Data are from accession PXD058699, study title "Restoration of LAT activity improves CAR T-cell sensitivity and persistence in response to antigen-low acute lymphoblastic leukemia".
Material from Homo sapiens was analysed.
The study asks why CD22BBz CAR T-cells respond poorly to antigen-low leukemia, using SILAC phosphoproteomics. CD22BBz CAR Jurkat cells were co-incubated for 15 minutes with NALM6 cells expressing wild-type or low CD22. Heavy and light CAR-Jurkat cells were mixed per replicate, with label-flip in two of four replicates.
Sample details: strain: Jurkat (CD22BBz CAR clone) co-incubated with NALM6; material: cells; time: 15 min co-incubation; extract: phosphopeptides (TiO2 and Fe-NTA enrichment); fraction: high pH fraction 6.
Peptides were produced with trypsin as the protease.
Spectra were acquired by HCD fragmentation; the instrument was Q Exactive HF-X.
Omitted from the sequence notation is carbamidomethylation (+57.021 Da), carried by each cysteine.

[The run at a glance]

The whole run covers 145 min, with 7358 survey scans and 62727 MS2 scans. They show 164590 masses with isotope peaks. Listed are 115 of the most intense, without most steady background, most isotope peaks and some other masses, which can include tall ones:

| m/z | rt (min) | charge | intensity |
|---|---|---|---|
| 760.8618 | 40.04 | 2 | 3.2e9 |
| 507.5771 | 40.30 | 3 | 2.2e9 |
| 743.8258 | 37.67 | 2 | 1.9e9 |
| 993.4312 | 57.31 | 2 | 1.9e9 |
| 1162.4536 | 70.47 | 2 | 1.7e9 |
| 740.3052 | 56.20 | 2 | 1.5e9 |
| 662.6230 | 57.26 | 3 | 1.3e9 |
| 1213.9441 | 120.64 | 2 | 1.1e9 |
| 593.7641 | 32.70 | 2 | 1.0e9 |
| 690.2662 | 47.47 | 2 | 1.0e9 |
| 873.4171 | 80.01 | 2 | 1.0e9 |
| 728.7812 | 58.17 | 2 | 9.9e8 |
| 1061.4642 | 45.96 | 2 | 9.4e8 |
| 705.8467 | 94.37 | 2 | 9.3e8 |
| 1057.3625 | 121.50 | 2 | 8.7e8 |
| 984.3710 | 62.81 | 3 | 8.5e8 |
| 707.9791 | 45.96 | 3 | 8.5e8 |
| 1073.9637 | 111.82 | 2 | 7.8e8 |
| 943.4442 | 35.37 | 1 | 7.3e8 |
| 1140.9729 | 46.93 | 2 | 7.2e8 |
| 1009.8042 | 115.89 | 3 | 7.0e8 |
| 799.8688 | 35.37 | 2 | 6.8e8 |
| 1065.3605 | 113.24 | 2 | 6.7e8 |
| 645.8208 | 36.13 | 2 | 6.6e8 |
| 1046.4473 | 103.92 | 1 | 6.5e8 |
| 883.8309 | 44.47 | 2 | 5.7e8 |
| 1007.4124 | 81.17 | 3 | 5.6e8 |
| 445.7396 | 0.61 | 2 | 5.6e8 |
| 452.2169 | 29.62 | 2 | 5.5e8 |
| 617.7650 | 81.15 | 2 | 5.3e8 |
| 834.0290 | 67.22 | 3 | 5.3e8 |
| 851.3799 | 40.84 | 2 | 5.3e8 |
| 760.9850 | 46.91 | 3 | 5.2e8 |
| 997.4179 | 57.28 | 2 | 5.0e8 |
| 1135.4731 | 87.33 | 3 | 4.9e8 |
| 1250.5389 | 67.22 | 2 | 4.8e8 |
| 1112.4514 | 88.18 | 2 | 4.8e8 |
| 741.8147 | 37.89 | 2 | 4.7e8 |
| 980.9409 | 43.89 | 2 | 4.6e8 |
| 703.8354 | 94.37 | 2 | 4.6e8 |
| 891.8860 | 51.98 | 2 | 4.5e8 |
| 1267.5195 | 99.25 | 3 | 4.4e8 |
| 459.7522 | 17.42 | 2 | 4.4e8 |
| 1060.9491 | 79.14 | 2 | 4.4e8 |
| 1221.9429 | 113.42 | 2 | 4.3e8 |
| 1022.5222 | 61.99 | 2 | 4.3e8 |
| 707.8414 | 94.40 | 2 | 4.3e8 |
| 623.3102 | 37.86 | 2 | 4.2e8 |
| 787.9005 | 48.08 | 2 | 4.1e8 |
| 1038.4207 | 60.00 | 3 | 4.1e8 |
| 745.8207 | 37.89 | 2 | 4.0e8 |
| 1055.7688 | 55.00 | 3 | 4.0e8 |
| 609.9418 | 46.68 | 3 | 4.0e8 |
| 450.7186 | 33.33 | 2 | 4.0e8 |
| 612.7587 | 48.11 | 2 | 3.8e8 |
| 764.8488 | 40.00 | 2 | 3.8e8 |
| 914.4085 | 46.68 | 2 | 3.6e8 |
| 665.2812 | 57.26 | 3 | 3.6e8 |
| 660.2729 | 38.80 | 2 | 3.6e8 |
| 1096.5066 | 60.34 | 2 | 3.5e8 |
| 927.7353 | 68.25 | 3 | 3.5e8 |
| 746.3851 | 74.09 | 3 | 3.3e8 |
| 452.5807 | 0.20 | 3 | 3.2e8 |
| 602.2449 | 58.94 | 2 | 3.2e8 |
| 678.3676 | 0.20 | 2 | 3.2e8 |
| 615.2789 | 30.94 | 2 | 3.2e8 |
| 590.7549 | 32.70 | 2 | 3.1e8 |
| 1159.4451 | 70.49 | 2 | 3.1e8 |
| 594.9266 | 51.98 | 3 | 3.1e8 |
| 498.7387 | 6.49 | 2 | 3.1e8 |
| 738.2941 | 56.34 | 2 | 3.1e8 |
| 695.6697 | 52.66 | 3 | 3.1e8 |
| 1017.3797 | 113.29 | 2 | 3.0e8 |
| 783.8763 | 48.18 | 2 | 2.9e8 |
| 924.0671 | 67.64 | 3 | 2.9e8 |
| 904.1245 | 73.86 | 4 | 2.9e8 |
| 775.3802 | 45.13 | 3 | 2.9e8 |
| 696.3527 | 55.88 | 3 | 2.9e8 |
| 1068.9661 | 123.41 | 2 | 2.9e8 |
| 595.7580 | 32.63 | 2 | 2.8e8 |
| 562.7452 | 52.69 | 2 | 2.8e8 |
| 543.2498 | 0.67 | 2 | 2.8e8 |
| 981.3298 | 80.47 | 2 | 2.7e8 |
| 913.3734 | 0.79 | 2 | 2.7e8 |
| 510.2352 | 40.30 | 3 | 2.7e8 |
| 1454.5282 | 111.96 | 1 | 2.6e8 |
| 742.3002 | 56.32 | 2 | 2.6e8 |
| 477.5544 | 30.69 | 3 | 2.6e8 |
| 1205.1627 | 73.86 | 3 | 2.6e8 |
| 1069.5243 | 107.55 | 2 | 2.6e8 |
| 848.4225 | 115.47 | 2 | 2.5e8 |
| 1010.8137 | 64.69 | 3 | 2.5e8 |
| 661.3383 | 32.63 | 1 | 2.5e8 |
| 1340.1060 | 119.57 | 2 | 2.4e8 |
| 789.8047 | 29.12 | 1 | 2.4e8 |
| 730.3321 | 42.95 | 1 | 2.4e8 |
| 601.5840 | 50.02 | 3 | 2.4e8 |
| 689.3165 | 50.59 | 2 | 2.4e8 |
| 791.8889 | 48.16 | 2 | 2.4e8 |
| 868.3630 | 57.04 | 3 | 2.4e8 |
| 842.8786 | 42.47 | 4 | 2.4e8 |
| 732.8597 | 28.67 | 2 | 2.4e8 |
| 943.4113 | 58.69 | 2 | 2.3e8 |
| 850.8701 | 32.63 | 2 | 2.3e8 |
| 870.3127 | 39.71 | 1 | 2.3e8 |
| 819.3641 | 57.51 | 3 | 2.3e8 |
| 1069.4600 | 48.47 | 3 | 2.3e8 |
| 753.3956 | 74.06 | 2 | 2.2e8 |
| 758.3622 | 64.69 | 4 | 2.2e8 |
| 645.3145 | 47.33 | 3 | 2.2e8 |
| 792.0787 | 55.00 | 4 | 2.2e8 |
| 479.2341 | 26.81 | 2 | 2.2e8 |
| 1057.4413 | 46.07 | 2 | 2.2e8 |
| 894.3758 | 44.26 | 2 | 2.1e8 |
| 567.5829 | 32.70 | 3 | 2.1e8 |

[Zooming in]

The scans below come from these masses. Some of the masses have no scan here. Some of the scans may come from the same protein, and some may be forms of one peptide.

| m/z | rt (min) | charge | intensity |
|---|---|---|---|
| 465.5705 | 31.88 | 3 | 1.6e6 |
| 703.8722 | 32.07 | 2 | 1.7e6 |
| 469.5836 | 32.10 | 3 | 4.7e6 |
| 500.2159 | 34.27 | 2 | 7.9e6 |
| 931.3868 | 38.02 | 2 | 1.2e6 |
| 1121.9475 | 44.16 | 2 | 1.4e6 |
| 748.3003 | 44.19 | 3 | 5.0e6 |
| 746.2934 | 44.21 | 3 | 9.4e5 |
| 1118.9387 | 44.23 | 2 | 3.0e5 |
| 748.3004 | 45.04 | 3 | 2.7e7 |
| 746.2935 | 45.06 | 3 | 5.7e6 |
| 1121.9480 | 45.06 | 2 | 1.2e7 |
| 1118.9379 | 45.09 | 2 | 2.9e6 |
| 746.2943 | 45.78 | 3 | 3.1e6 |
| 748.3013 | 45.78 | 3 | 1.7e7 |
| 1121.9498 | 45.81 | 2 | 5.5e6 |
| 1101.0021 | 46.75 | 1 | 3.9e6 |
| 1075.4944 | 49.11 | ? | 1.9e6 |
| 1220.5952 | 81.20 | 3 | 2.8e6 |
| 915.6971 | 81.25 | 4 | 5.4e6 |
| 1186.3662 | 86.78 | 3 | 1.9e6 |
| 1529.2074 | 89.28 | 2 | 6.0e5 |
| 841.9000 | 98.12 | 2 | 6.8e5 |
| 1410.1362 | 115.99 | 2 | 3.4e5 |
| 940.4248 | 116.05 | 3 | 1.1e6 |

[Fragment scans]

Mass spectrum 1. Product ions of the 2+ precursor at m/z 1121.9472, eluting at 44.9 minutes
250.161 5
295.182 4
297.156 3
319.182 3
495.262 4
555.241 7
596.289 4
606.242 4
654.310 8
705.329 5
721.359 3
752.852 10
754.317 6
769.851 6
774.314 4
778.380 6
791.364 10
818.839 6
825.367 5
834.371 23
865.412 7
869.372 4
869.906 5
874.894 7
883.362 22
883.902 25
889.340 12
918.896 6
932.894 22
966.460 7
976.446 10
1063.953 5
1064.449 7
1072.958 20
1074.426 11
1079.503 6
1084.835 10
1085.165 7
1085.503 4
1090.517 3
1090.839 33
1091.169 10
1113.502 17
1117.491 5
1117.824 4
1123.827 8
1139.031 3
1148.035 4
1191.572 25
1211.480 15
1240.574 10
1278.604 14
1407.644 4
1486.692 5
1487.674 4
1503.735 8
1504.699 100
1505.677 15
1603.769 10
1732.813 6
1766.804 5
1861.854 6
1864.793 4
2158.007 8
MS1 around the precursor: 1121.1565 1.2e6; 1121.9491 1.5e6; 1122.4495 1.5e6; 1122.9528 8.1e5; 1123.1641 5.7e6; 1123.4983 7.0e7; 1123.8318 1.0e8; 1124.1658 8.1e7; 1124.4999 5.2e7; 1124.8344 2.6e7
Peptide call: DSTSQHDDDNISTTSGFSS(+79.97)R(+6.02)
Match probability: 35%
Runners-up: DSTSQHDDDNISTTSGFS(+79.97)SR(+6.02) (5%)
These differ only in where the modification sits.
Source protein: Nuclear pore complex protein Nup153 (NUP153, P49790), if the peptide is right
Assignments (best match):
y2-H3PO4+: 250.161
y19++: 1064.449
precursor-H3PO4++: 1072.958

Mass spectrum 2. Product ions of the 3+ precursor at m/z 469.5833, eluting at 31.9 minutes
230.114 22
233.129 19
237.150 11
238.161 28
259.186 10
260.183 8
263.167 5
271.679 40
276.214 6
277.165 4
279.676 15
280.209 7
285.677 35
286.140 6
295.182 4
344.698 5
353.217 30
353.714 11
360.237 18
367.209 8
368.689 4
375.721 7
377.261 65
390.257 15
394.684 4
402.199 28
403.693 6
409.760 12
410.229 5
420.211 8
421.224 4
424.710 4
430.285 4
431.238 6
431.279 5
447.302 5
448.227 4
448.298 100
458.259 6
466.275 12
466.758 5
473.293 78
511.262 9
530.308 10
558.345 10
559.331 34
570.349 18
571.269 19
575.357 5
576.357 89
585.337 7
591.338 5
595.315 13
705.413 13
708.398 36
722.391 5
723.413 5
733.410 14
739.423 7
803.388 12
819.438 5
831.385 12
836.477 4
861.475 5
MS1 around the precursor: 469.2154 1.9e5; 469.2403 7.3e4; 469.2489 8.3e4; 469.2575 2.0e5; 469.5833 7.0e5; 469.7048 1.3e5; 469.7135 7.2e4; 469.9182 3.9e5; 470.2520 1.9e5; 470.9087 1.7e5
Peptide call: LR(+6.02)NT(+79.97)PYQAPVR(+6.02)
Match probability: 99%
Source protein: Nuclear pore complex protein Nup153 (NUP153, P49790)
Assignments:
b4-H3PO4++: 237.150
b2-NH3+: 259.186
b2+: 276.214
y2+: 280.209
b5-H3PO4++: 285.677
b4++: 286.140
y3-NH3+: 360.237
b6-H3PO4++: 367.209
y3+: 377.261
b3+: 390.257
y7-NH3++: 410.229
b7-H3PO4++: 431.238
y4-NH3+: 431.279
y4+: 448.298
b8-H3PO4++: 466.758
b4-H3PO4+: 473.293
y5-NH3+: 559.331
b5-H3PO4+: 570.349
b4+: 571.269
y5+: 576.357
y6-NH3+: 722.391
b6-H3PO4+: 733.410
y6+: 739.423
a6+: 803.388
b6+: 831.385
y7+: 836.477
b7-H3PO4+: 861.475

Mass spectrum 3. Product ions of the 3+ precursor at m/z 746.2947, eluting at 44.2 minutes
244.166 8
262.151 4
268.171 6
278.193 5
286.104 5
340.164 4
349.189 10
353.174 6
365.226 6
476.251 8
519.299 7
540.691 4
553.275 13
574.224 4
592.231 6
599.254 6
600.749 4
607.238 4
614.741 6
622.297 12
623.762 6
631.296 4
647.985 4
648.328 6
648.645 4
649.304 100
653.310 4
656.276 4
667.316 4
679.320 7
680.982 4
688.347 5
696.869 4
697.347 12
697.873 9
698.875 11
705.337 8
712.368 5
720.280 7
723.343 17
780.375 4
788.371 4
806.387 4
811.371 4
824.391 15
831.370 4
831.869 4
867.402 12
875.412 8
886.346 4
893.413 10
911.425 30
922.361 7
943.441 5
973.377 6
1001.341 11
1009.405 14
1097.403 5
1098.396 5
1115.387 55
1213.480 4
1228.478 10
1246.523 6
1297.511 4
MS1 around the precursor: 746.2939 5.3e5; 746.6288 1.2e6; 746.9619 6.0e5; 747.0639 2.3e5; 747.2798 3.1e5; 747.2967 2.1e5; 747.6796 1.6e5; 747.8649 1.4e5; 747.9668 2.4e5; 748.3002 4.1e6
Peptide call: DSTSQHDDDNISTTS(+79.97)GFSSR
Match probability: 98%
Source protein: Nuclear pore complex protein Nup153 (NUP153, P49790)
Assignments:
y2+: 262.151
b3-H2O+: 286.104
y3+: 349.189
y5+: 553.275
b11++: 614.741
y6-H3PO4+: 622.297
b6+: 656.276
y6+: 720.280
y7-H3PO4+: 723.343
y8-H3PO4+: 824.391
y9-H3PO4+: 911.425
y8+: 922.361
b9+: 1001.341
y9+: 1009.405
b10+: 1115.387
b11+: 1228.478
b12-H2O+: 1297.511

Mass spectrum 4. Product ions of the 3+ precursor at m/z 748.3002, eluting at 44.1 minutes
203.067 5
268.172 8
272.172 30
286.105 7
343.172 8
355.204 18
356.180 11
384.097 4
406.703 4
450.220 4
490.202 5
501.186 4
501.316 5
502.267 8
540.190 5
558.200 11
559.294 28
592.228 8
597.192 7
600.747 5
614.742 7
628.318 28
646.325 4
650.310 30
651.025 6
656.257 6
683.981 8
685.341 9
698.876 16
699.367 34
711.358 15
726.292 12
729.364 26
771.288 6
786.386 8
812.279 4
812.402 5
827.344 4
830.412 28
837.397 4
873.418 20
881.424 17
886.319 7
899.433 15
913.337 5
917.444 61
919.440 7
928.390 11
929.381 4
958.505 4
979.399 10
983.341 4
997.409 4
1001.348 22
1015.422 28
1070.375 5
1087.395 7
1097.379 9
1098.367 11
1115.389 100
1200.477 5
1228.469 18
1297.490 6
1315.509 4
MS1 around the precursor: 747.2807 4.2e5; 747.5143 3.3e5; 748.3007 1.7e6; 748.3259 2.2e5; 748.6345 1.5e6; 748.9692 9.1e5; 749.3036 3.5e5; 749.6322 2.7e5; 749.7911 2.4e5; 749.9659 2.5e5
Compared with scan 3, this peptide measures about 6.02 Da heavier. Recurring here: that scan's b9+, b10+, b11+ and b11++. Moved by the same mass: that scan's y2+ to 268.172, y3+ to 355.204, y5+ to 559.294, y6+ to 726.292, y8+ to 928.390.
Peptide call: DSTSQHDDDNISTTS(+79.97)GFSSR(+6.02)
Match probability: 98%
Source protein: Nuclear pore complex protein Nup153 (NUP153, P49790)
Assignments:
b2+: 203.067
y2+: 268.172
b3-H2O+: 286.105
y3+: 355.204
y4+: 502.267
b10++: 558.200
y5+: 559.294
b11++: 614.742
y6-H3PO4+: 628.318
y6+: 726.292
y7-H3PO4+: 729.364
b7+: 771.288
y7+: 827.344
y8-H3PO4+: 830.412
b8+: 886.319
y9-H3PO4+: 917.444
y8+: 928.390
b9-H2O+: 983.341
y9-H2O+: 997.409
b9+: 1001.348
y9+: 1015.422
a10+: 1087.395
b10-H2O+: 1097.379
b10-NH3+: 1098.367
b10+: 1115.389
a11+: 1200.477
b11+: 1228.469
b12-H2O+: 1297.490
b12+: 1315.509

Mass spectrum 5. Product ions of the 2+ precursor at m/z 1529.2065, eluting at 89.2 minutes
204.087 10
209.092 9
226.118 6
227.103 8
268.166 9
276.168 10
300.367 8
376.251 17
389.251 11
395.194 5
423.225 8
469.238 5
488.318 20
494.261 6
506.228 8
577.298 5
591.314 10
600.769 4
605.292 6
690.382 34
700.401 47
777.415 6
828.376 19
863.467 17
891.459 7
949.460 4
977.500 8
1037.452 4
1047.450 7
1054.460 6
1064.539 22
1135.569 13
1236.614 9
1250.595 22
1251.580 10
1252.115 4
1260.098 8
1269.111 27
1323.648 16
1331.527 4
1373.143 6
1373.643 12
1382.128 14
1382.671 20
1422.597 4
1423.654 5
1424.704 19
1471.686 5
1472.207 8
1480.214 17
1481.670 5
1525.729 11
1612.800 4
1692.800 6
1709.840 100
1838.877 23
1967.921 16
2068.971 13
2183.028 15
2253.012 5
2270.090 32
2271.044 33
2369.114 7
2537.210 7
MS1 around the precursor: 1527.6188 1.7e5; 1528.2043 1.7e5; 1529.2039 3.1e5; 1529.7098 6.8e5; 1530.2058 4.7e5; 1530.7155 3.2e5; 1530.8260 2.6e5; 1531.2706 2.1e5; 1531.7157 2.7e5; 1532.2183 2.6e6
Peptide call: IT(+79.97)PEPAVSNTEEPSTTSTASNYPDVLTR
Match probability: 99%
Source protein: Nuclear pore complex protein Nup153 (NUP153, P49790)
Assignments:
int(PE-H2O): 209.092
int(PE): 227.103
int(PAV): 268.166
y2+: 276.168
y3+: 389.251
int(PEPA): 395.194
b4-H3PO4+: 423.225
int(PAVSN): 469.238
y4+: 488.318
int(PEPAV): 494.261
b6-H3PO4+: 591.314
b7-H3PO4+: 690.382
y6+: 700.401
b8-H3PO4+: 777.415
y7+: 863.467
b9-H3PO4+: 891.459
y8+: 977.500
y9+: 1064.539
y10+: 1135.569
y11+: 1236.614
b12-H3PO4+: 1250.595
y24-H2O++: 1260.098
y24++: 1269.111
y12+: 1323.648
b12-NH3+: 1331.527
y26-H2O++: 1373.143
y26-NH3++: 1373.643
y26++: 1382.128
y27-H3PO4++: 1423.654
y13+: 1424.704
precursor-H3PO4++: 1480.214
y14+: 1525.729
y15+: 1612.800
y16-NH3+: 1692.800
y16+: 1709.840
y17+: 1838.877
y18+: 1967.921
y19+: 2068.971
y20+: 2183.028
y21-NH3+: 2253.012
y22+: 2369.114
y24+: 2537.210

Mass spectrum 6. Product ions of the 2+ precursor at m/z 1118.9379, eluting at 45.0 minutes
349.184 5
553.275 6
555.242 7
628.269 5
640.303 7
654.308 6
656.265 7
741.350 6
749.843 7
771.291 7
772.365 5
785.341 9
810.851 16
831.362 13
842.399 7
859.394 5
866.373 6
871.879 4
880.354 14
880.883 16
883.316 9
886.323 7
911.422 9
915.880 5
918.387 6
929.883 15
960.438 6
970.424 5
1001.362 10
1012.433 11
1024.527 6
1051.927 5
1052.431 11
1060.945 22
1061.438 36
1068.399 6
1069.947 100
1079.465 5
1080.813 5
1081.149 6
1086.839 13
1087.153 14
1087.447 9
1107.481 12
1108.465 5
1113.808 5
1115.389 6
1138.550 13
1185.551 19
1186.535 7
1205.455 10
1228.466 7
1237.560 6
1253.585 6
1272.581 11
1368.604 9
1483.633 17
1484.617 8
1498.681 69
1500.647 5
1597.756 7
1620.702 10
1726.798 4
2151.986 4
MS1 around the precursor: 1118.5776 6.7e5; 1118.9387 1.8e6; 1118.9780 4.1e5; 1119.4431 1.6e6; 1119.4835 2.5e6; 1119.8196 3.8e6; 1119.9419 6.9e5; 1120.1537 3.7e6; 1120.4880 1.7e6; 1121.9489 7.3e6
The same neutral mass as scan 3, at another charge. A modification may sit on another residue here, which would move the fragments between the two sites. The peaks in common include scan 3's b6+, b9+, b10+, b11+, y3+ and y5+.
Peptide call: DSTSQHDDDNIS(+79.97)TTSGFSSR
Match probability: 95%
Source protein: Nuclear pore complex protein Nup153 (NUP153, P49790)
Assignments:
y3+: 349.184
y5+: 553.275
a6+: 628.269
y6+: 640.303
b6+: 656.265
y7+: 741.350
b7+: 771.291
y15-H3PO4++: 810.851
y8+: 842.399
b8+: 886.323
y9-H3PO4+: 911.422
y17-H3PO4++: 918.387
b9+: 1001.362
y19-H3PO4++: 1012.433
y19-H2O++: 1052.431
y19++: 1061.438
precursor-H3PO4++: 1069.947
b10+: 1115.389
y11-H3PO4+: 1138.550
b11+: 1228.466
y12-H3PO4+: 1253.585
y13-H3PO4+: 1368.604
y14-H3PO4+: 1483.633
y15-H3PO4+: 1620.702

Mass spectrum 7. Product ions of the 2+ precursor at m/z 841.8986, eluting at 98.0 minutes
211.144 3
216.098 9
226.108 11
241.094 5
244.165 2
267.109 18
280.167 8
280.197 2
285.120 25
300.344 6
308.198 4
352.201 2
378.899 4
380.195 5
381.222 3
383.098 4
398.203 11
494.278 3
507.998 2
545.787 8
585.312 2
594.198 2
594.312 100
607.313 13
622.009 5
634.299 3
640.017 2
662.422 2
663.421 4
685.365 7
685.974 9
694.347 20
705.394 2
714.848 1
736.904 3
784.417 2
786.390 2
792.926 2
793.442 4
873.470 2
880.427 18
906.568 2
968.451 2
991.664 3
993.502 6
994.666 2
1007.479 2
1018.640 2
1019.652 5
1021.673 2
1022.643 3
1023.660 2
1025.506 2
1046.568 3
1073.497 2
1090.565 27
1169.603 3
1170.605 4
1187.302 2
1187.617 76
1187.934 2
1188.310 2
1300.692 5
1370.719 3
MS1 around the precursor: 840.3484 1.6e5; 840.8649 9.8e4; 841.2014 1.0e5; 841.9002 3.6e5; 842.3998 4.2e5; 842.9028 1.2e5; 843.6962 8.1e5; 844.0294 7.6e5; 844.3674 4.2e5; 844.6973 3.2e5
Peptide call: NTS(+79.97)LPPLWSPEAER(+6.02)
Match probability: 98%
Source protein: Nuclear pore complex protein Nup153 (NUP153, P49790)
Assignments:
int(LP): 211.144
b2+: 216.098
b3-H3PO4+: 285.120
int(LPP): 308.198
y3+: 381.222
b3+: 383.098
b4-H3PO4+: 398.203
int(PPLW): 494.278
y9++: 545.787
y10-H2O++: 585.312
y10++: 594.312
y5+: 607.313
y12-H3PO4++: 685.365
y6+: 694.347
b7-H3PO4+: 705.394
y7+: 880.427
y8+: 993.502
y9+: 1090.565
y10-H2O+: 1169.603
y10-H2O+ M+1: 1170.605
y10+: 1187.617
y11+: 1300.692

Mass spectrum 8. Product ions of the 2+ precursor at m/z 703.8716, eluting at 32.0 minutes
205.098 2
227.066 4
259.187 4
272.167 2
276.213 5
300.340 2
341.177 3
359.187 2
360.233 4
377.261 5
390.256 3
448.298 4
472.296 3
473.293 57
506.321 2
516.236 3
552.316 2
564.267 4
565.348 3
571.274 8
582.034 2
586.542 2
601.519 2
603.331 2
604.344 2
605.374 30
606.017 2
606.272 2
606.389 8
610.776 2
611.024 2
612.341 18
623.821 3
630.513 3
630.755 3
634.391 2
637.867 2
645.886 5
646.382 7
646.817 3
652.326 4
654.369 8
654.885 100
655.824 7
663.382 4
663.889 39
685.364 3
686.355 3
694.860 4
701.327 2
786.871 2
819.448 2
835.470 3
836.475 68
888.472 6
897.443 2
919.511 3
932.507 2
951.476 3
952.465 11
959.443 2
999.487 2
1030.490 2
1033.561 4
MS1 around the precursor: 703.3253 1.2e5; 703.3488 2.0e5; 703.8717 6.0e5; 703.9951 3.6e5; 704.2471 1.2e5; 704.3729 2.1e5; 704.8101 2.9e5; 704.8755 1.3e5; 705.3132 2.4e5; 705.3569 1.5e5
Same neutral mass as scan 2, at another charge and at about the same time. Shared peaks include that scan's b2+, b3+, b4+, y3+, y4+ and y7+.
Peptide call: LR(+6.02)NT(+79.97)PYQAPVR(+6.02)
Match probability: 99%
Source protein: Nuclear pore complex protein Nup153 (NUP153, P49790)
Assignments:
b2-NH3+: 259.187
b2+: 276.213
y3-NH3+: 360.233
y3+: 377.261
b3+: 390.256
y4+: 448.298
b4-H3PO4+: 473.293
b9++: 564.267
b4+: 571.274
precursor-H3PO4++: 654.885
precursor-H2O++: 694.860
y7-NH3+: 819.448
y7+: 836.475
y8-H3PO4+: 919.511
b8-H3PO4+: 932.507
b7+: 959.443
y8-H2O+: 999.487
b8+: 1030.490
y9-H3PO4+: 1033.561

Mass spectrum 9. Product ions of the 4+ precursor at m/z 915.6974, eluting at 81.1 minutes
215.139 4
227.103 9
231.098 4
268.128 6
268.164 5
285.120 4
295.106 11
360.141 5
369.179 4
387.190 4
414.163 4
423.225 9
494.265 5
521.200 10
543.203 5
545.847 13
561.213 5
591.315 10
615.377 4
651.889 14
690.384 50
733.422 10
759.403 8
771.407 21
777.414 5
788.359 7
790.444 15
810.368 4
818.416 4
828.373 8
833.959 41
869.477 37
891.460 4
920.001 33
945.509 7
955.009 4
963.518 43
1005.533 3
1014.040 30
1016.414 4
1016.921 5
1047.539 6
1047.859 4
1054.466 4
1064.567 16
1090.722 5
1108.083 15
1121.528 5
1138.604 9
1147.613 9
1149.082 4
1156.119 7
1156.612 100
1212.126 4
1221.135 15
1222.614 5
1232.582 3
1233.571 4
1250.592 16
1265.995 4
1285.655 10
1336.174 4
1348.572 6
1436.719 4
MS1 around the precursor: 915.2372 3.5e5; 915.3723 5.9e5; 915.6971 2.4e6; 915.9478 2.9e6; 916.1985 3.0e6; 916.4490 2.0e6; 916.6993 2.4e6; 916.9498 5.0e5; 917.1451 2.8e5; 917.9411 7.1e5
Peptide call: IT(+79.97)PEPAVSNTEEPSTTSTASNYPDVLTR(+6.02)PSLHR(+6.02)
Match probability: 99%
Source protein: Nuclear pore complex protein Nup153 (NUP153, P49790)
Assignments:
int(LT): 215.139
int(PE): 227.103
int(TE): 231.098
int(PAV): 268.164
b2+: 295.106
int(TEE): 360.141
int(PSTT): 387.190
b4-H3PO4+: 423.225
int(PEPAV): 494.265
b4+: 521.200
y9++: 545.847
b6-H3PO4+: 591.315
y11++: 651.889
b7-H3PO4+: 690.384
y12++: 733.422
y21+++: 771.407
b8-H3PO4+: 777.414
b7+: 788.359
y13++: 790.444
y14++: 833.959
y15++: 869.477
b9-H3PO4+: 891.460
y16++: 920.001
y17-NH3++: 955.009
y17++: 963.518
y18-NH3++: 1005.533
y18++: 1014.040
y19++: 1064.567
y20++: 1108.083
y21-H2O++: 1147.613
y21++: 1156.612
y22-H2O++: 1212.126
y22++: 1221.135
b12-H3PO4+: 1250.592
y23++: 1285.655
y24++: 1336.174
b12+: 1348.572
y26++: 1436.719

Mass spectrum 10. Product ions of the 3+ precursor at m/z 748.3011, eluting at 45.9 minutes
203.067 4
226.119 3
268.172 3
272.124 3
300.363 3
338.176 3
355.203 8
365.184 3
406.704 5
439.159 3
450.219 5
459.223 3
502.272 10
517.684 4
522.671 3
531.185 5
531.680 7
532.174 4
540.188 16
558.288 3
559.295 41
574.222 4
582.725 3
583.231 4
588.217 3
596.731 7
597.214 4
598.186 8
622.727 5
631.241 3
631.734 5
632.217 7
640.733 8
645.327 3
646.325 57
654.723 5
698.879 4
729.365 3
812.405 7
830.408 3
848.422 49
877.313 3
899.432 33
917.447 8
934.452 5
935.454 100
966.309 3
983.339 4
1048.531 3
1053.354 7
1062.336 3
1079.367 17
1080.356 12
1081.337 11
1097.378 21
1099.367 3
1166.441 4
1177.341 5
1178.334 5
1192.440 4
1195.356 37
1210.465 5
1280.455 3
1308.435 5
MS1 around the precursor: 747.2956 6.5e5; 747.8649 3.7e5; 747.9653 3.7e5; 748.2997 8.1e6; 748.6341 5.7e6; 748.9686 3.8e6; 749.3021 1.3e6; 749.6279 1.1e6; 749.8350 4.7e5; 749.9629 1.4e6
Same precursor as scan 4, but 2 min later. A modification may sit on another residue here, which would move the fragments between the two sites. Recurring here: scan 4's b2+, y2+, y3+, y4+ and y5+.
Peptide call: DSTS(+79.97)QHDDDNISTTSGFSSR(+6.02)
Match probability: 65%
Runners-up: DST(+79.97)SQHDDDNISTTSGFSSR(+6.02) (25%); DS(+79.97)TSQHDDDNISTTSGFSSR(+6.02) (5%)
These differ only in where the modification sits.
Source protein: Nuclear pore complex protein Nup153 (NUP153, P49790)
Assignments (best match):
b2+: 203.067
y2+: 268.172
y3-NH3+: 338.176
y3+: 355.203
y7-H2O++: 365.184
y9-H2O++: 459.223
y4+: 502.272
y5+: 559.295
b10++: 598.186
y6+: 646.325
b11++: 654.723
y7-H2O+: 729.365
y8-H2O+: 830.408
y8+: 848.422
y9-H2O+: 917.447
y9+: 935.454
b9-H3PO4+: 983.339
y10+: 1048.531
b10-H3PO4+: 1097.378
b10-H2O+: 1177.341
b10-NH3+: 1178.334
b10+: 1195.356
b11-H3PO4+: 1210.465
b11+: 1308.435

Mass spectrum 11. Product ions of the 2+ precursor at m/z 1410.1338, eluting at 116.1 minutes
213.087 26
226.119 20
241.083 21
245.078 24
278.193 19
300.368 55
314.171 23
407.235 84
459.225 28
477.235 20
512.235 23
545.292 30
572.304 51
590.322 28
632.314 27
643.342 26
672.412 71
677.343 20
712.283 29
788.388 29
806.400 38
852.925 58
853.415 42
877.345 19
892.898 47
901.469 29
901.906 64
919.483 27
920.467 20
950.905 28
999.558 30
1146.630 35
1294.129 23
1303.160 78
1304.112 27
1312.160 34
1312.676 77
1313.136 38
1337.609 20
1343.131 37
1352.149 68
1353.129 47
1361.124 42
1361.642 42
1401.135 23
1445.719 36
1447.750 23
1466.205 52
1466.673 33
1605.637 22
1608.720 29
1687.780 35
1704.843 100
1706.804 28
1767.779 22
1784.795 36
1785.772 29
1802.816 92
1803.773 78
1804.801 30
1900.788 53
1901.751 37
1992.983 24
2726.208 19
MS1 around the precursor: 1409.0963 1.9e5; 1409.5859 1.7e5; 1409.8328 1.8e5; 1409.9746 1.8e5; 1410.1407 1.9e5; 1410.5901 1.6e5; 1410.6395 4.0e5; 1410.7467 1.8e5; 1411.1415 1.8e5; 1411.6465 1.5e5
Peptide call: ELAYLSELPPTPLHVS(+79.97)EDSSS(+79.97)PER(+6.02)
Match probability: 35%
Runners-up: ELAYLSELPPTPLHVSEDS(+79.97)SS(+79.97)PER(+6.02) (20%); ELAYLSELPPTPLHVS(+79.97)EDS(+79.97)SSPER(+6.02) (15%); ELAYLSELPPTPLHVSEDSS(+79.97)S(+79.97)PER(+6.02) (5%)
These differ only in where the modification sits.
Source protein: NAD-dependent protein deacetylase sirtuin-1 (SIRT1, Q96EB6), if the peptide is right
Assignments (best match):
b3+: 314.171
y3+: 407.235
b4-H2O+: 459.225
b4+: 477.235
b5-H2O+: 572.304
b5+: 590.322
b6+: 677.343
b7-H2O+: 788.388
b7+: 806.400
b8-H2O+: 901.469
y16-H3PO4++: 901.906
b8+: 919.483
y16++: 950.905
precursor-H2O++: 1401.135
y13+: 1605.637
y14-H3PO4+: 1608.720
y16-H3PO4+: 1802.816
y16+: 1900.788

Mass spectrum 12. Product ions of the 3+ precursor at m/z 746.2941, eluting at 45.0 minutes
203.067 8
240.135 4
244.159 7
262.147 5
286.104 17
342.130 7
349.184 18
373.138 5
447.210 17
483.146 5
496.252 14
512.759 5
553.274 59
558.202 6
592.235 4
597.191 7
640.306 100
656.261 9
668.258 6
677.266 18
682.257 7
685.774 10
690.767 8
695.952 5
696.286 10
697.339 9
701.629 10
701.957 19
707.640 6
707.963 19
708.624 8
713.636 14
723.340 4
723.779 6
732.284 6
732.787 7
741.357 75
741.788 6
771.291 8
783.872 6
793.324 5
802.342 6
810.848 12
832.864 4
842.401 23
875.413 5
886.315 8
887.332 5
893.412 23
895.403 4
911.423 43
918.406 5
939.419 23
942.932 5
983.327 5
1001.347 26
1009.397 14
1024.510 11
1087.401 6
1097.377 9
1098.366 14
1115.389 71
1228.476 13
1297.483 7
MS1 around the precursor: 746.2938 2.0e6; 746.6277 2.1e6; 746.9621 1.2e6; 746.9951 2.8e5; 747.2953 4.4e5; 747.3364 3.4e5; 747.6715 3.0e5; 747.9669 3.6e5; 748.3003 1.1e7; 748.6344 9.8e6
Same neutral mass as scan 6, at another charge and at about the same time. The peaks in common include scan 6's b9+, b10+, b11+, y3+, y5+, y6+, y7+ and y8+.
Peptide call: DSTSQHDDDNIS(+79.97)TTSGFSSR
Match probability: 98%
Source protein: Nuclear pore complex protein Nup153 (NUP153, P49790)
Assignments:
b2+: 203.067
b3-H2O+: 286.104
y3+: 349.184
b4-H2O+: 373.138
int(HDDD): 483.146
y4+: 496.252
y10-H3PO4++: 512.759
y5+: 553.274
b10++: 558.202
y6+: 640.306
b6+: 656.261
precursor-H3PO4+++: 713.636
y7-H2O+: 723.340
y7+: 741.357
b7+: 771.291
y15-H3PO4++: 810.848
y8+: 842.401
b8+: 886.315
y9-H3PO4+: 911.423
y17-H3PO4++: 918.406
b9-H2O+: 983.327
b9+: 1001.347
y9+: 1009.397
y10-H3PO4+: 1024.510
a10+: 1087.401
b10-H2O+: 1097.377
b10-NH3+: 1098.366
b10+: 1115.389
b11+: 1228.476
b12-H3PO4+: 1297.483

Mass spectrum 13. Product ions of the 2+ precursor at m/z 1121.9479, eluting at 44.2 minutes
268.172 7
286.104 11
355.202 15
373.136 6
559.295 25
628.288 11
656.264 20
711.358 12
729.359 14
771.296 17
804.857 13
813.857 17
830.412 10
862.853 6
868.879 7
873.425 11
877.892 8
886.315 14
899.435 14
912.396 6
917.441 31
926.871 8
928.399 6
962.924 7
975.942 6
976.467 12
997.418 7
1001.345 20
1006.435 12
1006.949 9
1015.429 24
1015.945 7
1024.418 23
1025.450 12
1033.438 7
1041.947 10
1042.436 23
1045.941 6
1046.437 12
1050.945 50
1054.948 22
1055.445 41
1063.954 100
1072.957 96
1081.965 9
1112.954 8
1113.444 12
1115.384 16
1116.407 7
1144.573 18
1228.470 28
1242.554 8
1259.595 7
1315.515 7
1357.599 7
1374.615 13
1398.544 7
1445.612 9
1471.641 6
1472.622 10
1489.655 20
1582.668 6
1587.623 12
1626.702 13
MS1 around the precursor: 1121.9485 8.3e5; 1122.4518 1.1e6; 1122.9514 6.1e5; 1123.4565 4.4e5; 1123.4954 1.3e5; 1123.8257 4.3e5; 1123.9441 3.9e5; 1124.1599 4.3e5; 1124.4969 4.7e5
Same neutral mass as scan 4, at another charge and at about the same time. Shared peaks include scan 4's b10+, b11+, b12+, y2+, y3+, y5+, y8+ and y9+.
Peptide call: DSTSQHDDDNISTTS(+79.97)GFSSR(+6.02)
Match probability: 90%
Runners-up: DSTSQHDDDNISTT(+79.97)SGFSSR(+6.02) (5%)
These differ only in where the modification sits.
Source protein: Nuclear pore complex protein Nup153 (NUP153, P49790)
Assignments (best match):
y2+: 268.172
b3-H2O+: 286.104
y3+: 355.202
b4-H2O+: 373.136
y5+: 559.295
b6+: 656.264
y7-H3PO4+: 729.359
b7+: 771.296
y15-H3PO4++: 813.857
y8-H3PO4+: 830.412
y15++: 862.853
y16-H3PO4++: 877.892
b8+: 886.315
y9-H3PO4+: 917.441
y16++: 926.871
y8+: 928.399
y9-H2O+: 997.418
b9+: 1001.345
y9+: 1015.429
y19-H2O++: 1055.445
precursor-H3PO4++: 1072.957
precursor-H2O++: 1112.954
precursor-NH3++: 1113.444
b10+: 1115.384
y11-H3PO4+: 1144.573
b11+: 1228.470
y11+: 1242.554
y12-H3PO4+: 1259.595
b12+: 1315.515
y12+: 1357.599
y13-H3PO4+: 1374.615
b13-H2O+: 1398.544
y13+: 1472.622
y14-H3PO4+: 1489.655
y14+: 1587.623
y15-H3PO4+: 1626.702

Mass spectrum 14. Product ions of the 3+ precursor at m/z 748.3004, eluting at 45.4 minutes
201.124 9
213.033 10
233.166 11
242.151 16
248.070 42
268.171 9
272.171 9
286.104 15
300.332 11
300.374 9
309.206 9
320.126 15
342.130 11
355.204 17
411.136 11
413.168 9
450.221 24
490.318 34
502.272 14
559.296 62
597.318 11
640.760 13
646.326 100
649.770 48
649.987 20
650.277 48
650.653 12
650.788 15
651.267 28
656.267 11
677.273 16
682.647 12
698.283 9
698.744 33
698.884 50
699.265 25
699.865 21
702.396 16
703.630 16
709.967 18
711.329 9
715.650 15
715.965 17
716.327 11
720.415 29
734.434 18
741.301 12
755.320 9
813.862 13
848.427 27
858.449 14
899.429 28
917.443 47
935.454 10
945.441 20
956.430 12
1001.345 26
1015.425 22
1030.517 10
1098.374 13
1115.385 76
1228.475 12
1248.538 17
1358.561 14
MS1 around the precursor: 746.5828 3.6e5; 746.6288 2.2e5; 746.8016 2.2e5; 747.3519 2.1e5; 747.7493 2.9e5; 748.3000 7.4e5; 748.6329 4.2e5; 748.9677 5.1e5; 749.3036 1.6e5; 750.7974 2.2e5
The same precursor as scan 4. A modification may sit on another residue here, which would move the fragments between the two sites. The peaks in common include that scan's b9+, b10+, b11+, y2+, y3+, y4+, y5+ and y9+.
Peptide call: DSTSQHDDDNIS(+79.97)TTSGFSSR(+6.02)
Match probability: 90%
Runners-up: DSTSQHDDDNIST(+79.97)TSGFSSR(+6.02) (5%)
These differ only in where the modification sits.
Source protein: Nuclear pore complex protein Nup153 (NUP153, P49790)
Assignments (best match):
y2+: 268.171
b3-H2O+: 286.104
b6-NH3++: 320.126
y3+: 355.204
y4+: 502.272
y5+: 559.296
y6+: 646.326
b6+: 656.267
precursor-H3PO4+++: 715.650
y15-H3PO4++: 813.862
y8+: 848.427
y9-H3PO4+: 917.443
b9+: 1001.345
y9+: 1015.425
y10-H3PO4+: 1030.517
b10-NH3+: 1098.374
b10+: 1115.385
b11+: 1228.475

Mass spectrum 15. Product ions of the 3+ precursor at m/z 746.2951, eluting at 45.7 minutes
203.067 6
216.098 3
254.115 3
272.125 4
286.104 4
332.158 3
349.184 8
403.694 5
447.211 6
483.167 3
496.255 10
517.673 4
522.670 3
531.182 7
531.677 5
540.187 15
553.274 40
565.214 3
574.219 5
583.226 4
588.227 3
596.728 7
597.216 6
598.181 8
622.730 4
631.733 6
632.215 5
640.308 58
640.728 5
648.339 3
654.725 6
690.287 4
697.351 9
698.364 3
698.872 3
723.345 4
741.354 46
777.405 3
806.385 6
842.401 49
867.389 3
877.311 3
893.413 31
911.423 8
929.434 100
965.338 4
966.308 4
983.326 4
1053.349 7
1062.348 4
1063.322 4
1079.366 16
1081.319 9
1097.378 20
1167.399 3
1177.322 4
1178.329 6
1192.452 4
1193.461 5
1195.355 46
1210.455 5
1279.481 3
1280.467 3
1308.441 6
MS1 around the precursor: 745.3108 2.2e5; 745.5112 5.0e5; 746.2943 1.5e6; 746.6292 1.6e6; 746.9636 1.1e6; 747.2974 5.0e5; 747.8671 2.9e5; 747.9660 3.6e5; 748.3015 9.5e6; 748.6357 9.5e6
Same neutral mass as scan 6, in a different charge state. A modification may sit on another residue here, which would move the fragments between the two sites. Shared peaks include scan 6's y3+, y5+, y6+, y7+ and y8+.
Peptide call: DSTS(+79.97)QHDDDNISTTSGFSSR
Match probability: 60%
Runners-up: DST(+79.97)SQHDDDNISTTSGFSSR (30%); DS(+79.97)TSQHDDDNISTTSGFSSR (10%)
These differ only in where the modification sits.
Source protein: Nuclear pore complex protein Nup153 (NUP153, P49790)
Assignments (best match):
b2+: 203.067
b3-H2O+: 286.104
y3-NH3+: 332.158
y3+: 349.184
y4+: 496.255
y5+: 553.274
b10++: 598.181
y6+: 640.308
b11++: 654.725
y7-H2O+: 723.345
y7+: 741.354
y8+: 842.401
y9-H2O+: 911.423
y9+: 929.434
b9+: 1081.319
b10-H3PO4+: 1097.378
b10-NH3+: 1178.329
b10+: 1195.355
b11-H3PO4+: 1210.455
b11+: 1308.441

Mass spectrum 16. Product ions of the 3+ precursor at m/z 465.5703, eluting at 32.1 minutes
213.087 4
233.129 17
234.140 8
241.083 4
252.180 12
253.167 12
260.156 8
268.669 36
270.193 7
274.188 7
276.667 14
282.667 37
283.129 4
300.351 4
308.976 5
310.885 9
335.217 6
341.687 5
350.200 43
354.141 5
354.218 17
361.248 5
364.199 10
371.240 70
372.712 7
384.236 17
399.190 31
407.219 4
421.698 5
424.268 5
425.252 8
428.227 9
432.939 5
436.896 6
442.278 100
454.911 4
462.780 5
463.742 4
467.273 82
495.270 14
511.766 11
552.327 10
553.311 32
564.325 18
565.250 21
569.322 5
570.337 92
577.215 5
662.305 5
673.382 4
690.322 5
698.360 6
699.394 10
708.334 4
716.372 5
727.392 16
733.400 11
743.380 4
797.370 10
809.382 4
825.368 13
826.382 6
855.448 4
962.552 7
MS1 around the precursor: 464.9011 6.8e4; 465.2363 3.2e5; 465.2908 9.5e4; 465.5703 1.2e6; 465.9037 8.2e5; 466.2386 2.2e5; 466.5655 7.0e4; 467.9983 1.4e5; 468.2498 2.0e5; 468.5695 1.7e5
Peptide call: LRNT(+79.97)PYQAPVR
Match probability: 99%
Source protein: Nuclear pore complex protein Nup153 (NUP153, P49790)
Assignments:
b4-H3PO4++: 234.140
b2-H2O+: 252.180
b2-NH3+: 253.167
b2+: 270.193
y2+: 274.188
b5-H3PO4++: 282.667
b4++: 283.129
y3-NH3+: 354.218
b6-H3PO4++: 364.199
y3+: 371.240
b3+: 384.236
y7-NH3++: 407.219
y4-H2O+: 424.268
y4-NH3+: 425.252
b7-H3PO4++: 428.227
y4+: 442.278
b8-H3PO4++: 463.742
b4-H3PO4+: 467.273
y5-NH3+: 553.311
b5-H3PO4+: 564.325
b4+: 565.250
y5+: 570.337
b5+: 662.305
y6-NH3+: 716.372
b6-H3PO4+: 727.392
y6+: 733.400
a6+: 797.370
b6+: 825.368
b7-H3PO4+: 855.448

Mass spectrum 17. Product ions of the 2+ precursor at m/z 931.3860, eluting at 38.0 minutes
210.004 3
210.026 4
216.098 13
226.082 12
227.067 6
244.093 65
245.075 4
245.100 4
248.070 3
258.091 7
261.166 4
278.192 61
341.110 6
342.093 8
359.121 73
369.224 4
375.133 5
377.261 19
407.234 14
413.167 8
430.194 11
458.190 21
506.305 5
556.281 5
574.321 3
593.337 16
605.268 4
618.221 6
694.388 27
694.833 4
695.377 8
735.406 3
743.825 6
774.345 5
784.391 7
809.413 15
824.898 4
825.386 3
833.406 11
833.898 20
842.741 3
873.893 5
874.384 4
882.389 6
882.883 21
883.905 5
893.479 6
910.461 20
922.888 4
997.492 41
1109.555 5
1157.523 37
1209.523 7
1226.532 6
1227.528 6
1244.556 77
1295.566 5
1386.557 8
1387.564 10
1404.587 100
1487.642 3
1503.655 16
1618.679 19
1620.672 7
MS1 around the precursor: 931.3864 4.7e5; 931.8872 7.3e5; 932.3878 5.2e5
Peptide call: NEDVCSCSTDTSEVPR(+6.02)
Match probability: 99%
Source protein: Nuclear pore complex protein Nup153 (NUP153, P49790)
Assignments:
a2+: 216.098
b2-H2O+: 226.082
b2-NH3+: 227.067
b2+: 244.093
int(CS): 248.070
y2-NH3+: 261.166
y2+: 278.192
b3-H2O+: 341.110
b3-NH3+: 342.093
b3+: 359.121
int(DVC): 375.133
y3+: 377.261
a4+: 430.194
b4+: 458.190
y4+: 506.305
y5+: 593.337
b5+: 618.221
y6+: 694.388
y13-NH3++: 743.825
y7+: 809.413
y8+: 910.461
y9+: 997.492
y10+: 1157.523
y11-NH3+: 1227.528
y11+: 1244.556
y12-NH3+: 1387.564
y12+: 1404.587
y13+: 1503.655
y14+: 1618.679

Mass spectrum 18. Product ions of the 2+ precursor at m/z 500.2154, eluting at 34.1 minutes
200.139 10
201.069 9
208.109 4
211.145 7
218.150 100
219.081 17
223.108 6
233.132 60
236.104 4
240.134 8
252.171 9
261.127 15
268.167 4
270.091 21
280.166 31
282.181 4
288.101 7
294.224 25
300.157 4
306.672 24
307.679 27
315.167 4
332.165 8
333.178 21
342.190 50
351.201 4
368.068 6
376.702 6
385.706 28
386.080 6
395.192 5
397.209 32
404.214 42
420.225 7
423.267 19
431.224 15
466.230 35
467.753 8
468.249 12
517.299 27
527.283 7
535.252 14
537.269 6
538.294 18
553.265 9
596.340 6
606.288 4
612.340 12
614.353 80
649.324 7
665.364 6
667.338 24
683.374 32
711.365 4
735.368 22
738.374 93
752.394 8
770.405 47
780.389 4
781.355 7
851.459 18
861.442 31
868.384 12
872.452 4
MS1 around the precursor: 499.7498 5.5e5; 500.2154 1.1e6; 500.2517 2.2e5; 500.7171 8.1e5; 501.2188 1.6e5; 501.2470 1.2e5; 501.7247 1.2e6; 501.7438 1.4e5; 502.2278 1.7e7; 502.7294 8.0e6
Peptide call: MSS(+79.97)PLADAK
Match probability: 99%
Source protein: Nuclear pore complex protein Nup153 (NUP153, P49790)
Assignments:
y2-H2O+: 200.139
b2-H2O+: 201.069
int(PL): 211.145
y2+: 218.150
b2+: 219.081
int(PLA): 282.181
b3-H3PO4+: 288.101
int(LAD): 300.157
y6++: 307.679
y3-H2O+: 315.167
y3+: 333.178
y7-H3PO4++: 342.190
b3-H2O+: 368.068
y8-H3PO4++: 385.706
b3+: 386.080
int(PLAD): 397.209
y4+: 404.214
int(PLADA): 468.249
y5+: 517.299
y6-H2O+: 596.340
y6+: 614.353
y7-H3PO4+: 683.374
y8-H3PO4+: 770.405
y7+: 781.355
y8+: 868.384

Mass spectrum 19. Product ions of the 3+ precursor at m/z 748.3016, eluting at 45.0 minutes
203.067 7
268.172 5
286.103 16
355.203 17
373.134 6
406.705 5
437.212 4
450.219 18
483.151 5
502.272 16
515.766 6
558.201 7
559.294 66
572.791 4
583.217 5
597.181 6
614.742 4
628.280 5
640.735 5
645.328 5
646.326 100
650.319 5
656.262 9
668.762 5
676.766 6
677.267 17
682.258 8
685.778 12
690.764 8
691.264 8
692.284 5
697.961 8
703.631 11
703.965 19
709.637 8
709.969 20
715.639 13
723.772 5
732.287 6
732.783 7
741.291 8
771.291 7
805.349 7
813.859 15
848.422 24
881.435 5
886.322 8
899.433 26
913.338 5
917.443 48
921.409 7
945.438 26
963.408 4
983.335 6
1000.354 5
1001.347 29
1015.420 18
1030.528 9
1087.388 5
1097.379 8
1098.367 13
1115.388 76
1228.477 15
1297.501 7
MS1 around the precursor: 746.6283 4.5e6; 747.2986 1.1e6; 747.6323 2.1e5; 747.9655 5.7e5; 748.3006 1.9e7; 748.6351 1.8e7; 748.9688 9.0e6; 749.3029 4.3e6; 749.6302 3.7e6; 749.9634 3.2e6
The same neutral mass as scan 13, in a different charge state. A modification may sit on another residue here, which would move the fragments between the two sites. Shared peaks include scan 13's b8+, b9+, b10+, b11+, y2+, y3+, y5+ and y9+.
Peptide call: DSTSQHDDDNIS(+79.97)TTSGFSSR(+6.02)
Match probability: 85%
Runners-up: DSTSQHDDDNIST(+79.97)TSGFSSR(+6.02) (5%); DSTSQHDDDNISTT(+79.97)SGFSSR(+6.02) (5%)
These differ only in where the modification sits.
Source protein: Nuclear pore complex protein Nup153 (NUP153, P49790)
Assignments (best match):
b2+: 203.067
y2+: 268.172
b3-H2O+: 286.103
y3+: 355.203
b4-H2O+: 373.134
int(HDDD): 483.151
y4+: 502.272
y10-H3PO4++: 515.766
b10++: 558.201
y5+: 559.294
y11-H3PO4++: 572.791
b11++: 614.742
y6+: 646.326
b6+: 656.262
precursor-H3PO4+++: 715.639
b7+: 771.291
y15-H3PO4++: 813.859
y8+: 848.422
b8+: 886.322
y9-H3PO4+: 917.443
y17-H3PO4++: 921.409
b9-H2O+: 983.335
b9+: 1001.347
y9+: 1015.420
y10-H3PO4+: 1030.528
a10+: 1087.388
b10-H2O+: 1097.379
b10-NH3+: 1098.367
b10+: 1115.388
b11+: 1228.477
b12-H3PO4+: 1297.501

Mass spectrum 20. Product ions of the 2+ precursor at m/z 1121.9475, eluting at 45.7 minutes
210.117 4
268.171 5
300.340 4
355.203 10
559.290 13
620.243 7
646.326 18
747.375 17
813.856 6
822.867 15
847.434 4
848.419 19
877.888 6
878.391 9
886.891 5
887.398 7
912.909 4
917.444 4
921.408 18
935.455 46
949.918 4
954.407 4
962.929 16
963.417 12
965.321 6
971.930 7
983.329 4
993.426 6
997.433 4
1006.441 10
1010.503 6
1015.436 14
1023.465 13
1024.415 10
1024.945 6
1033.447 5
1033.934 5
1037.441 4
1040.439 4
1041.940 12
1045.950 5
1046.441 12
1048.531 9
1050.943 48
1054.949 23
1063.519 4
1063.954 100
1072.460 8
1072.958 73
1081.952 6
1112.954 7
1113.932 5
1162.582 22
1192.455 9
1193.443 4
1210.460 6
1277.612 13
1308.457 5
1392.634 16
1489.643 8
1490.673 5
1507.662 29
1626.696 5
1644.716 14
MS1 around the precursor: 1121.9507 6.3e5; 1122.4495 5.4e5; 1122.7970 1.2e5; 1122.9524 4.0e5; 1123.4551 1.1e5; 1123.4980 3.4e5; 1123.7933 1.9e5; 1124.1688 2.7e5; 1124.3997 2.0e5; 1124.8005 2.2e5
The same precursor as scan 13. A modification may sit on another residue here, which would move the fragments between the two sites. Shared peaks include scan 13's y2+, y3+ and y5+.
Peptide call: DSTS(+79.97)QHDDDNISTTSGFSSR(+6.02)
Match probability: 90%
Runners-up: DST(+79.97)SQHDDDNISTTSGFSSR(+6.02) (5%)
These differ only in where the modification sits.
Source protein: Nuclear pore complex protein Nup153 (NUP153, P49790)
Assignments (best match):
y2+: 268.171
y3+: 355.203
y5+: 559.290
y6+: 646.326
y7+: 747.375
y15-H2O++: 813.856
y15++: 822.867
y8+: 848.419
y16-H2O++: 877.888
y16-NH3++: 878.391
y16++: 886.891
y16++ M+1: 887.398
y9-H2O+: 917.444
y17-H3PO4++: 921.408
y9+: 935.455
y18-H3PO4++: 971.930
b9-H3PO4+: 983.329
y19-H3PO4++: 1015.436
y10+: 1048.531
precursor-H3PO4++: 1072.958
precursor-H2O++: 1112.954
y11+: 1162.582
b11-H3PO4+: 1210.460
y12+: 1277.612
y13+: 1392.634
y14-H2O+: 1489.643
y14+: 1507.662
y15-H2O+: 1626.696
y15+: 1644.716

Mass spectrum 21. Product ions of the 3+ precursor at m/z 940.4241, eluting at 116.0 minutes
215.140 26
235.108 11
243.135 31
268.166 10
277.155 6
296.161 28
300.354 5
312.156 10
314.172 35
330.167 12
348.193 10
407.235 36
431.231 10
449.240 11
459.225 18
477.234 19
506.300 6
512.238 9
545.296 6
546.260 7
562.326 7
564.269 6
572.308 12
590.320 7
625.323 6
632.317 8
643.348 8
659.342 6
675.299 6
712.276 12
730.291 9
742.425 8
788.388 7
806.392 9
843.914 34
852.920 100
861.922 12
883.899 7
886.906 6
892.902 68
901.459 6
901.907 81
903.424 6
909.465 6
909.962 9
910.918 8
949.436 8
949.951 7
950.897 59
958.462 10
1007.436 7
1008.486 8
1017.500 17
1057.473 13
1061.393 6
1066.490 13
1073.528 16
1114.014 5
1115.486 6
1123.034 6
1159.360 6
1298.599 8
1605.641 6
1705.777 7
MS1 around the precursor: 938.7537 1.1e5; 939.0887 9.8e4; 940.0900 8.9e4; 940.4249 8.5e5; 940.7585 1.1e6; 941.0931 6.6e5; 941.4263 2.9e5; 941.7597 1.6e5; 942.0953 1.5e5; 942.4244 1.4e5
Peptide call: ELAYLSELPPTPLHVSEDS(+79.97)SS(+79.97)PER(+6.02)
Match probability: 40%
Runners-up: ELAYLSELPPTPLHVS(+79.97)EDSSS(+79.97)PER(+6.02) (15%); ELAYLSELPPTPLHVSEDSS(+79.97)S(+79.97)PER(+6.02) (10%); ELAYLSELPPTPLHVSEDS(+79.97)S(+79.97)SPER(+6.02) (10%)
These differ only in where the modification sits.
Source protein: NAD-dependent protein deacetylase sirtuin-1 (SIRT1, Q96EB6), if the peptide is right
Assignments (best match):
a2+: 215.140
int(AY): 235.108
b2+: 243.135
int(YL): 277.155
b3-H2O+: 296.161
int(LSE-H2O): 312.156
b3+: 314.172
int(LSE): 330.167
int(LAY): 348.193
y3+: 407.235
a4+: 449.240
b4-H2O+: 459.225
b4+: 477.234
int(PPTPL): 506.300
a5+: 562.326
b5-H2O+: 572.308
b5+: 590.320
b6-H2O+: 659.342
y6-H3PO4+: 730.291
b7-H2O+: 788.388
b7+: 806.392
b8-H2O+: 901.459
y16-H3PO4++: 901.907
y16++: 950.897
y17-H3PO4++: 958.462
y17++: 1007.436
y9-H3PO4+: 1061.393
y19-H3PO4++: 1066.490
y19++: 1115.486
y20-H3PO4++: 1123.034
y9+: 1159.360
y13+: 1605.641
y15-H3PO4+: 1705.777

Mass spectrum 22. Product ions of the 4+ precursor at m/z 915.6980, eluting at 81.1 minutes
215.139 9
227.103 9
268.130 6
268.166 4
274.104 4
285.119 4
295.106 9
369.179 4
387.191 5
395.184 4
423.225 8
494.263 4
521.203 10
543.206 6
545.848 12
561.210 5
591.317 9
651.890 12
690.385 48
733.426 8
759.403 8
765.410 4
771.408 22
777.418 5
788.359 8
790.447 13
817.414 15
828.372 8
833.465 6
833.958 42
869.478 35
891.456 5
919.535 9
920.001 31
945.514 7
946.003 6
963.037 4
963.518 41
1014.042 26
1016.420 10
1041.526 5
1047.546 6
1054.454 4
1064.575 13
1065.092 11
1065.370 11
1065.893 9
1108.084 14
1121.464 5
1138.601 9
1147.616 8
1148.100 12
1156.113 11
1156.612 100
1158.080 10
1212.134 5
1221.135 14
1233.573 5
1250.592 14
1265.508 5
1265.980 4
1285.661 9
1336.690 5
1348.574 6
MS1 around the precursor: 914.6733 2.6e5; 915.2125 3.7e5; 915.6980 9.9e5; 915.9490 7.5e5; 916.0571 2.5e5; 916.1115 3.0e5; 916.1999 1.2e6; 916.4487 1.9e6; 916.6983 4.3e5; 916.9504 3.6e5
The same precursor as scan 9 and at about the same time. Shared peaks include scan 9's y17++, y18++, y19++, y20++, y21++, y21+++, y22++ and y23++.
Peptide call: IT(+79.97)PEPAVSNTEEPSTTSTASNYPDVLTR(+6.02)PSLHR(+6.02)
Match probability: 98%
Source protein: Nuclear pore complex protein Nup153 (NUP153, P49790)
Assignments:
int(LT): 215.139
int(PE): 227.103
int(PAV): 268.166
b2+: 295.106
int(PSTT): 387.191
b4-H3PO4+: 423.225
int(PEPAV): 494.263
b4+: 521.203
y9++: 545.848
b6-H3PO4+: 591.317
y11++: 651.890
b7-H3PO4+: 690.385
y12++: 733.426
y21+++: 771.408
b8-H3PO4+: 777.418
b7+: 788.359
y13++: 790.447
y14++: 833.958
y15++: 869.478
b9-H3PO4+: 891.456
y16++: 920.001
y17++: 963.518
y18++: 1014.042
y19++: 1064.575
y20++: 1108.084
y21-H2O++: 1147.616
y21-NH3++: 1148.100
y21++: 1156.612
y22-H2O++: 1212.134
y22++: 1221.135
b12-H3PO4+: 1250.592
y23++: 1285.661
b12+: 1348.574

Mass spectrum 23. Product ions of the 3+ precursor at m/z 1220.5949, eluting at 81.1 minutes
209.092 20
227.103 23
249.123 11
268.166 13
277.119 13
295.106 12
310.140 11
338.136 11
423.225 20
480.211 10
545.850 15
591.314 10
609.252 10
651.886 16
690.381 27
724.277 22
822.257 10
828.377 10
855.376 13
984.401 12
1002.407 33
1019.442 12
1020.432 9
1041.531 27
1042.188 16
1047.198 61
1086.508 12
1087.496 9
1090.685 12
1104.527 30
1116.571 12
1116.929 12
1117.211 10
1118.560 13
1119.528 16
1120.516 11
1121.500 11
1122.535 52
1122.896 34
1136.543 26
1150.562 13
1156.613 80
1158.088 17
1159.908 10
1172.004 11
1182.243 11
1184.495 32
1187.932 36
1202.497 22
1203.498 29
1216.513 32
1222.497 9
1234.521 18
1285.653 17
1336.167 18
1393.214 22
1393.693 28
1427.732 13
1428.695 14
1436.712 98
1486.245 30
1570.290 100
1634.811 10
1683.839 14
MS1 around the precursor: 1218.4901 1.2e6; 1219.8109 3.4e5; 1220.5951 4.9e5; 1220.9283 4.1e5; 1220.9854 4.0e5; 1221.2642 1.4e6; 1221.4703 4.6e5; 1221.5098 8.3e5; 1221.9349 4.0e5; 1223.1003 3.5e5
The same neutral mass as scan 22, in a different charge state and at about the same time. Shared peaks include scan 22's b2+, y9++, y11++, y21++ and y23++.
Peptide call: IT(+79.97)PEPAVSNTEEPSTTSTASNYPDVLTR(+6.02)PSLHR(+6.02)
Match probability: 90%
Source protein: Nuclear pore complex protein Nup153 (NUP153, P49790)
Assignments:
int(PE-H2O): 209.092
int(PE): 227.103
int(PAV): 268.166
b2+: 295.106
b4-H3PO4+: 423.225
y9++: 545.850
b6-H3PO4+: 591.314
y11++: 651.886
b7-H3PO4+: 690.381
y9+: 1090.685
y21++: 1156.613
precursor-H3PO4+++: 1187.932
b11-NH3+: 1202.497
b11-NH3+ M+1: 1203.498
y23++: 1285.653
y24++: 1336.167
y25++: 1393.214
y26++: 1436.712
y27++: 1486.245
y29++: 1570.290
y30++: 1634.811

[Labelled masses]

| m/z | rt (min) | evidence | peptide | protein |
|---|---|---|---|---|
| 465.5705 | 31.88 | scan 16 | LRNT(+79.97)PYQAPVR | NUP153 |
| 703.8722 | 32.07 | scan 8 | LR(+6.02)NT(+79.97)PYQAPVR(+6.02) | NUP153 |
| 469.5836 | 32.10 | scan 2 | LR(+6.02)NT(+79.97)PYQAPVR(+6.02) | NUP153 |
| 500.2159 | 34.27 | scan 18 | MSS(+79.97)PLADAK | NUP153 |
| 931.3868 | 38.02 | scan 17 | NEDVCSCSTDTSEVPR(+6.02) | NUP153 |
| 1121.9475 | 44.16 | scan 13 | DSTSQHDDDNISTTS(+79.97)GFSSR(+6.02) (site uncertain) | NUP153 |
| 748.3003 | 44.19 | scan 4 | DSTSQHDDDNISTTS(+79.97)GFSSR(+6.02) | NUP153 |
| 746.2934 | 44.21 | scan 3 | DSTSQHDDDNISTTS(+79.97)GFSSR | NUP153 |
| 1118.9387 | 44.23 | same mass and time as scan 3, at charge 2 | DSTSQHDDDNISTTS(+79.97)GFSSR | NUP153 |
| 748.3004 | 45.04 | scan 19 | DSTSQHDDDNIS(+79.97)TTSGFSSR(+6.02) (site uncertain) | NUP153 |
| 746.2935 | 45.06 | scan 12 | DSTSQHDDDNIS(+79.97)TTSGFSSR | NUP153 |
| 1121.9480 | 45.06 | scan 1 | DSTSQHDDDNISTTSGFSS(+79.97)R(+6.02) (only a guess) | NUP153, if the peptide is right |
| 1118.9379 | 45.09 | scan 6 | DSTSQHDDDNIS(+79.97)TTSGFSSR | NUP153 |
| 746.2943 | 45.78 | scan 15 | DSTS(+79.97)QHDDDNISTTSGFSSR (site uncertain) | NUP153 |
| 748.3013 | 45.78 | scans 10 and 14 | DSTSQHDDDNIS(+79.97)TTSGFSSR(+6.02) (site uncertain) | NUP153 |
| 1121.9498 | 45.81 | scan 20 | DSTS(+79.97)QHDDDNISTTSGFSSR(+6.02) (site uncertain) | NUP153 |
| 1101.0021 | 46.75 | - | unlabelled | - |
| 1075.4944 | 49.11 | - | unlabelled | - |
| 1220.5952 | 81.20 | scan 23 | IT(+79.97)PEPAVSNTEEPSTTSTASNYPDVLTR(+6.02)PSLHR(+6.02) | NUP153 |
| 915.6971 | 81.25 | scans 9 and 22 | IT(+79.97)PEPAVSNTEEPSTTSTASNYPDVLTR(+6.02)PSLHR(+6.02) | NUP153 |
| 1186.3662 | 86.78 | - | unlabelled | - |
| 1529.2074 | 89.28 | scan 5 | IT(+79.97)PEPAVSNTEEPSTTSTASNYPDVLTR | NUP153 |
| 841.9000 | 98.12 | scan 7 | NTS(+79.97)LPPLWSPEAER(+6.02) | NUP153 |
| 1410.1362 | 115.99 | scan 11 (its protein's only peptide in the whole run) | ELAYLSELPPTPLHVS(+79.97)EDSSS(+79.97)PER(+6.02) (only a guess) | SIRT1, if the peptide is right (rests on one peptide) |
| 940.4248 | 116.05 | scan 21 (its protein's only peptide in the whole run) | ELAYLSELPPTPLHVSEDS(+79.97)SS(+79.97)PER(+6.02) (only a guess) | SIRT1, if the peptide is right (rests on one peptide) |

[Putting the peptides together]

- Scans 2, 3, 4, 5, 6, 7, 8, 9, 10, 12, 13, 14, 15, 16, 17, 18, 19, 20, 22 and 23: 7 peptides of Nuclear pore complex protein Nup153 (NUP153, P49790). These scans cover residues 62-77, 101-133, 171-190, 201-214, 278-288 and 318-326 of its 1475 residues. Scan 1 may belong here too.